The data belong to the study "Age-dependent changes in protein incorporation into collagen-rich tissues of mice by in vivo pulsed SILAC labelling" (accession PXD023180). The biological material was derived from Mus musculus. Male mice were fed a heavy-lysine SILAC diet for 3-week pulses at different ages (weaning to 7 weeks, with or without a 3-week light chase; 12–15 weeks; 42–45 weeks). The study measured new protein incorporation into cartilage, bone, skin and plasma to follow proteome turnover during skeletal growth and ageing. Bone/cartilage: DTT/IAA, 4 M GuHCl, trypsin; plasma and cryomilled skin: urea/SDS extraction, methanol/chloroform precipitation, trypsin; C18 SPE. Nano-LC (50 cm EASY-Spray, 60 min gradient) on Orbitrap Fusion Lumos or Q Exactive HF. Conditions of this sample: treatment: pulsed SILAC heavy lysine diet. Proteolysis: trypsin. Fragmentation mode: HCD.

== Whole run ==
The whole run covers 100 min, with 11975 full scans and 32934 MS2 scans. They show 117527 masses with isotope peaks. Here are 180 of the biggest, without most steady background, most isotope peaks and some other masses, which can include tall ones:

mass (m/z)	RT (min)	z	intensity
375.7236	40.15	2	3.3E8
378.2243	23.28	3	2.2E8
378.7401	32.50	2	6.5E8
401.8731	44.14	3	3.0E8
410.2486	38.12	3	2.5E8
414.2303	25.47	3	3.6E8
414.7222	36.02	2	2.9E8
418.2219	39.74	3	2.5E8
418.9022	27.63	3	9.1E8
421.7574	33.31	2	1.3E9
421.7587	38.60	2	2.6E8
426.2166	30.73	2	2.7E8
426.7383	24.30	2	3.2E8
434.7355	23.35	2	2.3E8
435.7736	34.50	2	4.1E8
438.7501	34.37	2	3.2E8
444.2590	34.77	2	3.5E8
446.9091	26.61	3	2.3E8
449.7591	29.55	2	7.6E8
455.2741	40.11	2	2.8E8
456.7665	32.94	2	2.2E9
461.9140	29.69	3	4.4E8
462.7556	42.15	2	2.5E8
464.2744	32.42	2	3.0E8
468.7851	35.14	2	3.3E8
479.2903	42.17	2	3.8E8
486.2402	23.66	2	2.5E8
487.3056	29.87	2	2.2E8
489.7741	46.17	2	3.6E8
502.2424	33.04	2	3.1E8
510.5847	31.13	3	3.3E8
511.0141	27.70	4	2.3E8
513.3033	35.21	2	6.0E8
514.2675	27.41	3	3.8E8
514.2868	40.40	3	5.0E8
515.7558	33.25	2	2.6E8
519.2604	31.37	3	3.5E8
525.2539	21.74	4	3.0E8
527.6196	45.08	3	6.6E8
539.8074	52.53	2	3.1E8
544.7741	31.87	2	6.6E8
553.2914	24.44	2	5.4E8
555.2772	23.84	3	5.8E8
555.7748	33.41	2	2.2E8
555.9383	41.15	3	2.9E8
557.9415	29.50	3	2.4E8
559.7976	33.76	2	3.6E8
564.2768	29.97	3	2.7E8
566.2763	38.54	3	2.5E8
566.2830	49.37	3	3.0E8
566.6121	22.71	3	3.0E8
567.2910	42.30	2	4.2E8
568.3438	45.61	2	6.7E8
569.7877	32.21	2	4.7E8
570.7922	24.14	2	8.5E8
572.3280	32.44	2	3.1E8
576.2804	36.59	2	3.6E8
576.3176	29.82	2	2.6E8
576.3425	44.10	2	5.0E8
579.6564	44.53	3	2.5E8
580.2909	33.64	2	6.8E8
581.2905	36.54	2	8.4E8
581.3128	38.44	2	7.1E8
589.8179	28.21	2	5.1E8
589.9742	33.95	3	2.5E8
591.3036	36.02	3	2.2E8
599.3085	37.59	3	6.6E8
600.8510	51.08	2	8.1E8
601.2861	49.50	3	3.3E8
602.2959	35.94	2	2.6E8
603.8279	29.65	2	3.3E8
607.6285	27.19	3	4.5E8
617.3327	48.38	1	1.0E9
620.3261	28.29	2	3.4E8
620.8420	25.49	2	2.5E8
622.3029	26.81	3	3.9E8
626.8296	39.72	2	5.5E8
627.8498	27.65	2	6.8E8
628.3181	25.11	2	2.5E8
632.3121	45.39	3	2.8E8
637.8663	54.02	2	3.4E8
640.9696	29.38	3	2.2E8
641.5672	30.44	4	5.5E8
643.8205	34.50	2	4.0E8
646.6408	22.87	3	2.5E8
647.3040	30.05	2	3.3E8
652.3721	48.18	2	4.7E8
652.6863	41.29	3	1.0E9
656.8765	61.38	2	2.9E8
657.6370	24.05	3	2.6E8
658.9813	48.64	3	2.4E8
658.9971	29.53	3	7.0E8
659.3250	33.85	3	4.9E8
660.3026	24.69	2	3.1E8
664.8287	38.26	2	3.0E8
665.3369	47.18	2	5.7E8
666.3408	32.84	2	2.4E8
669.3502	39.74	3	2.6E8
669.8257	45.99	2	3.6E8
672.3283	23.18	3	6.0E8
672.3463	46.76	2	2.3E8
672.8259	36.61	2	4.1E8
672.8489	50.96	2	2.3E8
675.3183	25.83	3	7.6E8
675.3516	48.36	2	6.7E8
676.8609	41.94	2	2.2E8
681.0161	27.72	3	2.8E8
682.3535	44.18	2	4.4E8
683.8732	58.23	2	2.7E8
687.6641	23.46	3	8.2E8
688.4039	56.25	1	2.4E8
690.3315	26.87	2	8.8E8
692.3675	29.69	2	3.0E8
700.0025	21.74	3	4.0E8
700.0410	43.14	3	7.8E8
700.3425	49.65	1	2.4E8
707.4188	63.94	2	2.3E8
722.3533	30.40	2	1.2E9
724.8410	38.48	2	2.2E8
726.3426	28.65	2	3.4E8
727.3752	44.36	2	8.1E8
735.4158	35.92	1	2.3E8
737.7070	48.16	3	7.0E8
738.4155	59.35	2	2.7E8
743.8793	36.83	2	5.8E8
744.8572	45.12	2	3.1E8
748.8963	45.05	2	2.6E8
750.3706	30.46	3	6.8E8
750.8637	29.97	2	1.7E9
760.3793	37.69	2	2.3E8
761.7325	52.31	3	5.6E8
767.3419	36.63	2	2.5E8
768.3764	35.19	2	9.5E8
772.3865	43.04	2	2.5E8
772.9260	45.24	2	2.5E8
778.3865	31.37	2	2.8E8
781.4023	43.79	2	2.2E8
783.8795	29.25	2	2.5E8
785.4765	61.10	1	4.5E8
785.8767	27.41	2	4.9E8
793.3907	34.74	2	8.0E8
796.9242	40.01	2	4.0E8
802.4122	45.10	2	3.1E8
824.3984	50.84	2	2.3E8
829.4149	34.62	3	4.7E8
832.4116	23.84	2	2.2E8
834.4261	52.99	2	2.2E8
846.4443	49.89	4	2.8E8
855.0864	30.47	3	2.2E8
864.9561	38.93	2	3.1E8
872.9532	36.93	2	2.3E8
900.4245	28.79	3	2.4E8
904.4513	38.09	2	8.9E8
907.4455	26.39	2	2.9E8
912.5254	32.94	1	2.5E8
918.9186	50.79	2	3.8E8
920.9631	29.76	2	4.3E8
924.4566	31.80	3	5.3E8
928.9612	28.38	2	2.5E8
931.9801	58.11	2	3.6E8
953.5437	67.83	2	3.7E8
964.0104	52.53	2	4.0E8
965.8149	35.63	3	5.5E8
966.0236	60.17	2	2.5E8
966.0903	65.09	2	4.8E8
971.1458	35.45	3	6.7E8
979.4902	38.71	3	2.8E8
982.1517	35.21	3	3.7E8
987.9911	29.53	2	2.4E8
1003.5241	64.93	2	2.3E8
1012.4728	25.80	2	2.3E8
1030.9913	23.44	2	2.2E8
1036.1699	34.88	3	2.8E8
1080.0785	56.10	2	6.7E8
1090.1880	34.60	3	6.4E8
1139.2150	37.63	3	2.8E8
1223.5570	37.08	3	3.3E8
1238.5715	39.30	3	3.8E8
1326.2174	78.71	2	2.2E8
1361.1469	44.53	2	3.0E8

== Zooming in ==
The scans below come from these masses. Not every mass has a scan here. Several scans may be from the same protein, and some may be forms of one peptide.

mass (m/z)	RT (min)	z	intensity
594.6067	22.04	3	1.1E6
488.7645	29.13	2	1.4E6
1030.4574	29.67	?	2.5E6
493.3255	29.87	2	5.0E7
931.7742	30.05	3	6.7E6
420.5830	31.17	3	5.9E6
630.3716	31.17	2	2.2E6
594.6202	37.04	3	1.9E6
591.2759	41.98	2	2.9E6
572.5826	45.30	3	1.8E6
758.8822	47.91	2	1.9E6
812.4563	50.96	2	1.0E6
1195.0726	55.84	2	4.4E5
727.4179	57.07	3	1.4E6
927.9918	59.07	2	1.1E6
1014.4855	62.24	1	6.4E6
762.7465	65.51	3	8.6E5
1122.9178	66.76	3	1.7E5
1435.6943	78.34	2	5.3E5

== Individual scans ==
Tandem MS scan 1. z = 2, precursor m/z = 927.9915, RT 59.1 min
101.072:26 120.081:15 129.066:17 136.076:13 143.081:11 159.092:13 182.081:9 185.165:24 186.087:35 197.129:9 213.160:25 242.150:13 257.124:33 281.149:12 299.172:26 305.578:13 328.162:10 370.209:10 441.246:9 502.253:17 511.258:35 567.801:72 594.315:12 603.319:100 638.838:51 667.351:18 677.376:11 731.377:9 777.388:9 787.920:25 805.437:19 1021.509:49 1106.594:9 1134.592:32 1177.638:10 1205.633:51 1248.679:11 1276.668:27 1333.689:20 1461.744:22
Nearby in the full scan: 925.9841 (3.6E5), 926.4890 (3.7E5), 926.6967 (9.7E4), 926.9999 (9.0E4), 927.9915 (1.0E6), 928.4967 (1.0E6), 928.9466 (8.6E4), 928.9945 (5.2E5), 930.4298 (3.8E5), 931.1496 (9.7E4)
Assignments:
mz,ion
182.081,y1 +Y
281.149,y2 +V
677.376,b5
805.437,b6 +Q
1021.509,b8 +SE
511.258,b8^2
1134.592,b9 +L
567.801,b9^2
1205.633,b10 +A
603.319,b10^2
1276.668,b11 +A
638.838,b11^2
1333.689,b12 +G
667.351,b12^2
1461.744,b13 +Q
731.377,b13^2
787.920,b14^2 +L
502.253,b8-H2O^2
594.315,b10-H2O^2
1106.594,a9
1177.638,a10
1248.679,a11
129.066,internal-AG
143.081,internal-AA
185.165,internal-LV-CO
186.087,internal-GQ
213.160,internal-LV
242.150,internal-LQ
257.124,internal-AGQ
299.172,internal-GQL
328.162,internal-AAGQ
370.209,internal-AGQL
101.072,imm. Q
120.081,imm. F
136.076,imm. Y
Possible sequences:
#1 RPYFLQSELAAGQLVY [99%]

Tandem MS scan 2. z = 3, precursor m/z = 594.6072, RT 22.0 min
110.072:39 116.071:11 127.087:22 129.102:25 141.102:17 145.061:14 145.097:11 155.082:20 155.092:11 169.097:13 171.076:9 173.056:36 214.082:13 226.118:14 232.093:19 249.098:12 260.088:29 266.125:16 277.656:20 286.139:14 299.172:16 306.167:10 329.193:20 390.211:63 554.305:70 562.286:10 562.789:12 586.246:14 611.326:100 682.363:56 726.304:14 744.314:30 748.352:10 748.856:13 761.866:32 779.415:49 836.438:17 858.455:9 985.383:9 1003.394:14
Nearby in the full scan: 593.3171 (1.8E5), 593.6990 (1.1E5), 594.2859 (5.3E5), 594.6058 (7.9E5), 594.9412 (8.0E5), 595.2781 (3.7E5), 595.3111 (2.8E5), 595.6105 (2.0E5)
Assignments:
mz,ion
329.193,y3 +GPR
554.305,y5 +PQ
277.656,y5^2
611.326,y6 +G
306.167,y6^2
682.363,y7 +A
779.415,y8 +P
390.211,y8^2
836.438,y9 +G
761.866,y16^2
173.056,b2 +DG
260.088,b3 +S
1003.394,b11
586.246,b13^2 +PA
985.383,b11-H2O
145.061,a2
232.093,a3
127.087,internal-GP-CO
141.102,internal-PA-CO
155.082,internal-GP
169.097,internal-PA
171.076,internal-P[Oxidation]G
226.118,internal-PQ
299.172,internal-P[Oxidation]GK
Possible sequences:
#1 DGSP[Oxidation]GKDGDTGPAGPQGPR [35%]
#2 another sequence or form [65%]

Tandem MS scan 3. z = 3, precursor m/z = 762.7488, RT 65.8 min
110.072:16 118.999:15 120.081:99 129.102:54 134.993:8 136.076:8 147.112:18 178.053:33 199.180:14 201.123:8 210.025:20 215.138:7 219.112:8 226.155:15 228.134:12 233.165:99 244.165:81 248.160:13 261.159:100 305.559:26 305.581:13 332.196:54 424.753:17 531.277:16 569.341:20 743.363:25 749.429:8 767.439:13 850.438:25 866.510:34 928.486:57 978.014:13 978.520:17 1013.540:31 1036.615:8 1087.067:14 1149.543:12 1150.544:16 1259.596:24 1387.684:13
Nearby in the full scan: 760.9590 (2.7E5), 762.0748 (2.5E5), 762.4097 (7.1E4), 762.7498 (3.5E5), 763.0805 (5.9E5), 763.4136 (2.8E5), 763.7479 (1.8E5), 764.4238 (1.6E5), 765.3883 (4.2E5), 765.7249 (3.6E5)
Assignments:
mz,ion
147.112,y1 +K
244.165,y2 +P
531.277,y5 +ASE
1259.596,y11
1387.684,y12 +K
850.438,y16^2
928.486,y18^2 +GV
978.014,y19^2 +V
1013.540,y20^2 +A
1087.067,y21^2 +F
261.159,b2 +IF
332.196,b3 +A
129.102,y1-H2O
226.155,y2-H2O
569.341,b6-H2O
233.165,a2
219.112,internal-FA
228.134,internal-AVG
120.081,imm. F
978.520,y19^2+i
Possible sequences:
#1 IFAVGVGAALKEELDEIASEPK [90%]

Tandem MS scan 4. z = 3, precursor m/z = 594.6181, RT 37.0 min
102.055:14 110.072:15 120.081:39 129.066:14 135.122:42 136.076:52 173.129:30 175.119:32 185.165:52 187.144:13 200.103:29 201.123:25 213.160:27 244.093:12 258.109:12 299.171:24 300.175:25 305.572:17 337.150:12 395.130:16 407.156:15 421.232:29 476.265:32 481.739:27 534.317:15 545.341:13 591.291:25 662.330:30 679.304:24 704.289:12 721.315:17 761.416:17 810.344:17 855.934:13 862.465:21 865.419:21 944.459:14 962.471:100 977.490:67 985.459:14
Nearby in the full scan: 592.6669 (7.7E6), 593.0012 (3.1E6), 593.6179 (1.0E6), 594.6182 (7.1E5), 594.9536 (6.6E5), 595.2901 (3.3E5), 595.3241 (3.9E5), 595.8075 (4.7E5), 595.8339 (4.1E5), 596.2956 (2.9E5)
Assignments:
mz,ion
421.232,y3 +HMK[Label:13C(6)]
534.317,y4 +I
865.419,y7 +TDD
962.471,y8 +P
481.739,y8^2
201.123,b2 +IS
721.315,b7
135.122,y1-H2O
944.459,y8-H2O
704.289,b7-NH3
173.129,a2
407.156,internal-YEN
679.304,internal-PTDDIH
102.055,imm. E
110.072,imm. H
136.076,imm. Y
Possible sequences:
#1 ISGGYENVPTDDIHMK[Label:13C(6)] [90%]

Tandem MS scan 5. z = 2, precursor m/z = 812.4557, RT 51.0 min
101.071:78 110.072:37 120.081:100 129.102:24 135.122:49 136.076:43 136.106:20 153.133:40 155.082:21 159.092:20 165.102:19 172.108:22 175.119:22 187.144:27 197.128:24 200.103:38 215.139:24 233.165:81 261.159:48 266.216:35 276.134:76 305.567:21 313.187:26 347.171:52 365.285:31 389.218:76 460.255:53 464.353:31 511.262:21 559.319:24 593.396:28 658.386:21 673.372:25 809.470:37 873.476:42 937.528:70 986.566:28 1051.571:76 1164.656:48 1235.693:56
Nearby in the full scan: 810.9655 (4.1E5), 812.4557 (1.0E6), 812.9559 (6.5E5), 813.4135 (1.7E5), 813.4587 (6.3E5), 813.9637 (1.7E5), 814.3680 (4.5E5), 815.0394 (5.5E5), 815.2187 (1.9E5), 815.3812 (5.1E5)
Assignments:
mz,ion
153.133,y1 +K[Label:13C(6)]
266.216,y2 +L
365.285,y3 +V
464.353,y4 +V
593.396,y5 +E
809.470,y7 +TD
937.528,y9 +GA
1051.571,y10 +N
1164.656,y11 +L
1235.693,y12 +A
261.159,b2 +IF
389.218,b3 +Q
460.255,b4 +A
135.122,y1-H2O
136.106,y1-NH3
673.372,y13-H2O^2
233.165,a2
172.108,internal-QA-CO
200.103,internal-QA
276.134,internal-FQ
313.187,internal-QAL
347.171,internal-FQA
101.071,imm. Q
120.081,imm. F
Possible sequences:
#1 IFQALNGATDEVVLK[Label:13C(6)] [99%]

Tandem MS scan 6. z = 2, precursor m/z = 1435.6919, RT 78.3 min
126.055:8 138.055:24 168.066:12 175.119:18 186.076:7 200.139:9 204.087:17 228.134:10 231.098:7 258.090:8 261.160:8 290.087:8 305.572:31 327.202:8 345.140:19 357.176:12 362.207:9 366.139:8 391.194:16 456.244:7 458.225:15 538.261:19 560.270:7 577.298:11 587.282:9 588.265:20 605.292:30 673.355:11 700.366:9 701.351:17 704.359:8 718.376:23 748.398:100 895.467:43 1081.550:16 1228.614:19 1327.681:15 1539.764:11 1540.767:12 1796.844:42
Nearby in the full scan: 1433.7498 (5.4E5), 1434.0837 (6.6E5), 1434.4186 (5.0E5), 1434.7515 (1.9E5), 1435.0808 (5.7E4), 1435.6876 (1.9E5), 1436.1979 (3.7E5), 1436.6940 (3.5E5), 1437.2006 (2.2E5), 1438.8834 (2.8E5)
Assignments:
mz,ion
175.119,y1 +R
391.194,y3 +SE
538.261,y4 +F
748.398,y6 +PI
895.467,y7 +F
1081.550,y8 +W
1228.614,y9 +F
1327.681,y10 +V
1539.764,y12 +PD
1796.844,y14 +PC[Carbamidomethyl]
261.160,b2 +IF
362.207,b3 +T
605.292,b5 +EN
718.376,b6 +I
587.282,b5-H2O
588.265,b5-NH3
700.366,b6-H2O
701.351,b6-NH3
577.298,a5
200.139,internal-NI-CO
228.134,internal-NI
231.098,internal-TE
258.090,internal-PC[Carbamidomethyl]
327.202,internal-NIV
345.140,internal-TEN
357.176,internal-ENI
456.244,internal-ENIV
458.225,internal-TENI
1540.767,y12+i
Possible sequences:
#1 IFTENIVEQPC[Carbamidomethyl]PDVFWFPIFSER [99%]

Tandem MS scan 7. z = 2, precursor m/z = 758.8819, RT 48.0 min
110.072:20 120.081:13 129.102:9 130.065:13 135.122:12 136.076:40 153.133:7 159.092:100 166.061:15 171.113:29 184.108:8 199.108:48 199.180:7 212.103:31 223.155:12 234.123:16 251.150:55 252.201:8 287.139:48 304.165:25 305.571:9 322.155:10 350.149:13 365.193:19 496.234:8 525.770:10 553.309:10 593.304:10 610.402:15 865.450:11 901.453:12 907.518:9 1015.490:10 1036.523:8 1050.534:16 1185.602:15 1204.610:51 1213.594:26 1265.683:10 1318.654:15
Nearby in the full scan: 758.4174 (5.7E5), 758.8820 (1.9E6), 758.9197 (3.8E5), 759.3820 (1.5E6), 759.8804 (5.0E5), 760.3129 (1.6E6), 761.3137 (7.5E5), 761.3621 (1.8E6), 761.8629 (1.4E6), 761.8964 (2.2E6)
Assignments:
mz,ion
304.165,y2 +WV
1036.523,y8
1204.610,y10 +PA
1318.654,y11 +N
199.108,b2 +TP
865.450,b8
1050.534,b10 +GQ
525.770,b10^2
1213.594,b11 +Y
171.113,a2
1185.602,a11
184.108,internal-PN-CO
212.103,internal-PN
322.155,internal-YW-CO
350.149,internal-YW
553.309,internal-PALRN[Deamidated]
136.076,imm. Y
159.092,imm. W
Possible sequences:
#1 TPNPALRN[Deamidated]GQYWV [98%]

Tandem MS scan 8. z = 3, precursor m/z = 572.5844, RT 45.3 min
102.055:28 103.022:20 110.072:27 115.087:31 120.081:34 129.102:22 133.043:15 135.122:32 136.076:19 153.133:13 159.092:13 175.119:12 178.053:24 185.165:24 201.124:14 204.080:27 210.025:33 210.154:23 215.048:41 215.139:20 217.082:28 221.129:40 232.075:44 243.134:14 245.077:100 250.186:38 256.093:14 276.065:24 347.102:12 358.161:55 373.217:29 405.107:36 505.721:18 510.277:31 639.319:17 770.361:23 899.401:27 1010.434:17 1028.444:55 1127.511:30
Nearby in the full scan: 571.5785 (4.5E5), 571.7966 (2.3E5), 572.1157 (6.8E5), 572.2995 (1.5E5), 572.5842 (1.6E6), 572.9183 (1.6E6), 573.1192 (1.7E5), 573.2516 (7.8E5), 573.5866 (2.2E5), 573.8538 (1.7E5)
Assignments:
mz,ion
153.133,y1 +K[Label:13C(6)]
210.154,y2 +G
373.217,y3 +Y
510.277,y4 +H
639.319,y5 +E
770.361,y6 +M
899.401,y7 +E
1028.444,y8 +E
1127.511,y9 +V
232.075,b2 +AC[Carbamidomethyl]
347.102,b3 +D
135.122,y1-H2O
1010.434,y8-H2O
505.721,y8-H2O^2
204.080,a2
358.161,internal-DEL
405.107,internal-C[Carbamidomethyl]DE
102.055,imm. E
110.072,imm. H
133.043,imm. C(cam)
136.076,imm. Y
Possible sequences:
#1 AC[Carbamidomethyl]DELVEEMEHYGK[Label:13C(6)] [99%]

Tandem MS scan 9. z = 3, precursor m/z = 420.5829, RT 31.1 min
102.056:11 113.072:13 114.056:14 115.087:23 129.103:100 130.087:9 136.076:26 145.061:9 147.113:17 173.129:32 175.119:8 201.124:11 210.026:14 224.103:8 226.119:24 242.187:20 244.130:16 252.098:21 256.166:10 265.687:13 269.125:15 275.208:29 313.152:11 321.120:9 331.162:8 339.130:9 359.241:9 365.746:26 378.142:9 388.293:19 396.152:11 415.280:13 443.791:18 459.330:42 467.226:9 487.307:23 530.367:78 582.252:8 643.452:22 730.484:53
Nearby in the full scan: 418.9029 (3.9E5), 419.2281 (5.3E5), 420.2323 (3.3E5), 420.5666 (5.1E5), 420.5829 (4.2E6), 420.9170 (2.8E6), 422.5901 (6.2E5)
Assignments:
mz,ion
147.113,y1 +K
275.208,y2 +K
388.293,y3 +L
459.330,y4 +A
530.367,y5 +A
265.687,y5^2
643.452,y6 +L
730.484,y7 +S
365.746,y7^2
415.280,y8^2 +V
443.791,y9^2 +G
487.307,y10^2 +S
129.103,y1-H2O
130.087,y1-NH3
269.125,b2-H2O
102.056,a1
145.061,internal-SG
173.129,internal-SL-CO
201.124,internal-SL
226.119,internal-SGV-H2O
242.187,internal-LK
244.130,internal-SGV
256.166,internal-LAA
331.162,internal-SGVS
Possible sequences:
#1 ER[Deamidated]SGVSLAALKK [90%]

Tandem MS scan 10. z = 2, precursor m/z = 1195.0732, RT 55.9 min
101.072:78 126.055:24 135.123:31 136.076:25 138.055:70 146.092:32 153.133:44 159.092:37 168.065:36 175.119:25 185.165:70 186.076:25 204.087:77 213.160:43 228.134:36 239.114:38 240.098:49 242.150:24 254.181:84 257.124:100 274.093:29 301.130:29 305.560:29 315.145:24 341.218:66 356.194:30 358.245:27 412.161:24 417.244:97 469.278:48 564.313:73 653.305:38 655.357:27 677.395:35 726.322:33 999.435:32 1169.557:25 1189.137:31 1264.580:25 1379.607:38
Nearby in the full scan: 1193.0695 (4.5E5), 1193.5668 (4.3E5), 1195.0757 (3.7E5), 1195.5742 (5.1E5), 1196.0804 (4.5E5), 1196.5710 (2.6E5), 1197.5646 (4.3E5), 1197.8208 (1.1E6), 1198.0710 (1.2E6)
Assignments:
mz,ion
153.133,y1 +K[Label:13C(6)]
254.181,y2 +T
417.244,y3 +Y
564.313,y4 +F
677.395,y5 +L
1264.580,y10
1379.607,y11 +D
213.160,b2 +LV
341.218,b3 +Q
469.278,b4 +Q
655.357,b5 +W
135.123,y1-H2O
185.165,a2
228.134,internal-VQ
242.150,internal-LQ
257.124,internal-QQ
301.130,internal-WN
315.145,internal-QW
356.194,internal-VQQ
101.072,imm. Q
136.076,imm. Y
159.092,imm. W
Possible sequences:
#1 LVQQWNLQDNDDDQLFYTK[Label:13C(6)] [99%]

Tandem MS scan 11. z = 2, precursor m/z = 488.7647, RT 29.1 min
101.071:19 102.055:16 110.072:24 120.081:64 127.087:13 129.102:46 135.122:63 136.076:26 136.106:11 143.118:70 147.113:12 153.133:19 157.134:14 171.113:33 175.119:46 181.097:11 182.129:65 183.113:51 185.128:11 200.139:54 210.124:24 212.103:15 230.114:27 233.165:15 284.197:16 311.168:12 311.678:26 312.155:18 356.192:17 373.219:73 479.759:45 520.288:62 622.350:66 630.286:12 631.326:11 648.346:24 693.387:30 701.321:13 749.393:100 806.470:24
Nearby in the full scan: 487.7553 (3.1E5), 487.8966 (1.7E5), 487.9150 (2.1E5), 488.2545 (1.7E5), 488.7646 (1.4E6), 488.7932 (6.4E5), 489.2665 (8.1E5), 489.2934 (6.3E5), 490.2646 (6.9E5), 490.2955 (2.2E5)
Assignments:
mz,ion
175.119,y1 +R
373.219,y3 +PT
520.288,y4 +F
648.346,y5 +Q
749.393,y6 +T
356.192,y3-NH3
210.124,b2-H2O
311.168,b3-H2O
312.155,b3-NH3
101.071,a1
200.139,a2
479.759,precursor-H2O^2
212.103,internal-TQ-H2O
230.114,internal-TQ
120.081,imm. F
Possible sequences:
#1 QVTQFPTR [99%]

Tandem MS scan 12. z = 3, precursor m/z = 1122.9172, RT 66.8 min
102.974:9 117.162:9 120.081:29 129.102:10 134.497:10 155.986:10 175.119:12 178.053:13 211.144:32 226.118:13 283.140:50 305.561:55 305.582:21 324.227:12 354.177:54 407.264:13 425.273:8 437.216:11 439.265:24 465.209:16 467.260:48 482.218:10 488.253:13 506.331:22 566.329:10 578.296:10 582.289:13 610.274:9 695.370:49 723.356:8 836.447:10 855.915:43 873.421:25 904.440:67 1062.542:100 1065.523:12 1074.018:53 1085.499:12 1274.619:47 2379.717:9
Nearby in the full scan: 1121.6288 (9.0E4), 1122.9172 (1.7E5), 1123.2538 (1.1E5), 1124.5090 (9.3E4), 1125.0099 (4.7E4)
Assignments:
mz,ion
175.119,y1 +R
482.218,y3 +FC[Carbamidomethyl]
610.274,y4 +Q
723.356,y5 +L
836.447,y6 +L
1062.542,y8 +PE
1274.619,y10 +PD
855.915,y15^2
904.440,y16^2 +P
1074.018,y20^2
582.289,b6
695.370,b7 +I
211.144,internal-IP
226.118,internal-QP
283.140,internal-PGQ
324.227,internal-IPL
354.177,internal-PGQA
425.273,internal-PLIT
437.216,internal-PGQGP
467.260,internal-PGQAI
120.081,imm. F
Possible sequences:
#1 VEPGQAIPLITVPGQGPPPGGQPDPELLQFC[Carbamidomethyl]R at M+2 [90%]

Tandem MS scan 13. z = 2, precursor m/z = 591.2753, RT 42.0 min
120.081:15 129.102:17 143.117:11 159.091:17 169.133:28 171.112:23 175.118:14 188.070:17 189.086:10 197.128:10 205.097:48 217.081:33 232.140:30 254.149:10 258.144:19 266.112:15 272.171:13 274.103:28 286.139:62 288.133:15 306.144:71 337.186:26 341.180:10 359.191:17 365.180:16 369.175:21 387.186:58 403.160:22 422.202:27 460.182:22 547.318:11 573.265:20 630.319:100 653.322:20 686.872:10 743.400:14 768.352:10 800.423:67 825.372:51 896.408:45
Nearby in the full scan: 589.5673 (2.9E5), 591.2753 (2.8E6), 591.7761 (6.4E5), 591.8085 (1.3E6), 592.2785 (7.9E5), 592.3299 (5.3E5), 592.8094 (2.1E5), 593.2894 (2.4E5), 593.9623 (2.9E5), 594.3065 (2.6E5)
Assignments:
mz,ion
175.118,y1 +R
653.322,y5
768.352,y6 +D
825.372,y7 +G
896.408,y8 +A
286.139,b3 +N[Deamidated]GL
258.144,a3
274.103,internal-GDT
120.081,imm. F
Possible sequences:
#1 N[Deamidated]GLAGDTETFR [95%]

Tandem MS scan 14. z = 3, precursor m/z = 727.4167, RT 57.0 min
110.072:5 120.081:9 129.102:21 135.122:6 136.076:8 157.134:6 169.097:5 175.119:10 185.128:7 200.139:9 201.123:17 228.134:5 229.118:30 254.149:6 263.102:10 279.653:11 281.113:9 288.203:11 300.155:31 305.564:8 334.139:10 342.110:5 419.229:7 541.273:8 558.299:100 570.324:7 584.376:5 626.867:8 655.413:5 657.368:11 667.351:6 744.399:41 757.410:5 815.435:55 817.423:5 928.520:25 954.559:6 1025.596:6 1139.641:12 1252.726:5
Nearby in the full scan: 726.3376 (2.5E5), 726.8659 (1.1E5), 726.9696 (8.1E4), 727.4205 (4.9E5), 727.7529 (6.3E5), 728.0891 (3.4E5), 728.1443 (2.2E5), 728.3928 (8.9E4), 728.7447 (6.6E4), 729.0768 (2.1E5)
Assignments:
mz,ion
175.119,y1 +R
558.299,y5
279.653,y5^2
657.368,y6 +V
744.399,y7 +S
815.435,y8 +A
928.520,y9 +L
200.139,b2 +AK
584.376,b6
655.413,b7 +A
954.559,b10 +LDA
1025.596,b11 +A
1139.641,b12 +N
570.324,b12^2
1252.726,b13 +L
626.867,b13^2
541.273,y5-NH3
157.134,internal-AL-CO
169.097,internal-PA
185.128,internal-AL
201.123,internal-TV
228.134,internal-NL
229.118,internal-LD
300.155,internal-ALD
Possible sequences:
#1 AKITVAALDAANLLASVPASQR [99%]

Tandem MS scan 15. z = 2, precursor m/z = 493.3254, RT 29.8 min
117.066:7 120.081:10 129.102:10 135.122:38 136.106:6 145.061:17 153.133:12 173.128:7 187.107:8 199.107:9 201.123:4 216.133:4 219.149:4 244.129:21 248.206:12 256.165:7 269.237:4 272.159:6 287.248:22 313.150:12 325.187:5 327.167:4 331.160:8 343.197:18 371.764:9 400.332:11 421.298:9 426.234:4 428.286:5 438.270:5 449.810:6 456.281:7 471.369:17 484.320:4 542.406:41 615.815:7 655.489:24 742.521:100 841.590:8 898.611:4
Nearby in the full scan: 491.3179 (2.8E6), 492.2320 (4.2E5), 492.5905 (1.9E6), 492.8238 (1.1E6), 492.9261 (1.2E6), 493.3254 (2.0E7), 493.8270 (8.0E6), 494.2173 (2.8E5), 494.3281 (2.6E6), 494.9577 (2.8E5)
Assignments:
mz,ion
153.133,y1 +K[Label:13C(6)]
287.248,y2 +K[Label:13C(6)]
400.332,y3 +L
471.369,y4 +A
542.406,y5 +A
655.489,y6 +L
742.521,y7 +S
371.764,y7^2
841.590,y8 +V
421.298,y8^2
898.611,y9 +G
449.810,y9^2
145.061,b2 +SG
244.129,b3 +V
331.160,b4 +S
135.122,y1-H2O
136.106,y1-NH3
269.237,y2-H2O
313.150,b4-H2O
426.234,b5-H2O
117.066,a2
216.133,a3
484.320,precursor-H2O^2
173.128,internal-SL-CO
187.107,internal-VS
201.123,internal-SL
248.206,internal-LK[Label:13C(6)]
256.165,internal-LAA
272.159,internal-SLA
343.197,internal-SLAA
Possible sequences:
#1 SGVSLAALK[Label:13C(6)]K[Label:13C(6)] [99%]

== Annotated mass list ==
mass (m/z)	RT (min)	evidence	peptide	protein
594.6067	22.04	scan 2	DGSP[Oxidation]GKDGDTGPAGPQGPR (only a guess)	Col22a1, if the peptide is right
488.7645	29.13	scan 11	QVTQFPTR	Cspg4
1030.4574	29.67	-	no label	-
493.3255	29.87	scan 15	SGVSLAALK[Label:13C(6)]K[Label:13C(6)]	H1-2 (or a close relative)
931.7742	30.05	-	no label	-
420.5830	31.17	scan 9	ER[Deamidated]SGVSLAALKK	H1-2 (or a close relative)
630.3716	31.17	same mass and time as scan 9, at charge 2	ER[Deamidated]SGVSLAALKK	H1-2 (or a close relative)
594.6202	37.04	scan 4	ISGGYENVPTDDIHMK[Label:13C(6)]	Plod2
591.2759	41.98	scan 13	N[Deamidated]GLAGDTETFR	Cspg4
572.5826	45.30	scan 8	AC[Carbamidomethyl]DELVEEMEHYGK[Label:13C(6)]	Plod2
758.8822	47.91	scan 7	TPNPALRN[Deamidated]GQYWV	Cspg4
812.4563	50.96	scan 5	IFQALNGATDEVVLK[Label:13C(6)]	Plod2
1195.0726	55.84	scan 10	LVQQWNLQDNDDDQLFYTK[Label:13C(6)]	Plod2
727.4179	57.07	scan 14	AKITVAALDAANLLASVPASQR	Cspg4
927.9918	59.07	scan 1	RPYFLQSELAAGQLVY	Cspg4
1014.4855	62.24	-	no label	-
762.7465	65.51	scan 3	IFAVGVGAALKEELDEIASEPK	Col22a1
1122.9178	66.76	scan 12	VEPGQAIPLITVPGQGPPPGGQPDPELLQFC[Carbamidomethyl]R at M+2	Cspg4
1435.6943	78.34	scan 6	IFTENIVEQPC[Carbamidomethyl]PDVFWFPIFSER	Plod2

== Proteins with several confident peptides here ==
- Scans 1, 7, 11, 12, 13 and 14: 6 peptides of Chondroitin sulfate proteoglycan 4 (Cspg4, Q8VHY0). These scans cover residues 1726-1747, 1755-1762, 1776-1791, 2271-2281 and 2283-2327 of its 2327 residues.
- Scans 4, 5, 6, 8 and 10: 5 peptides of Procollagen-lysine,2-oxoglutarate 5-dioxygenase 2 (Plod2, Q9R0B9). These scans cover residues 179-197, 218-232, 552-588 and 599-614 of its 737 residues.
- Scans 9 and 15: 2 peptides of Histone H1.2 (H1-2, P15864). These scans cover residues 53-64 of its 212 residues. Each could also come from a close relative.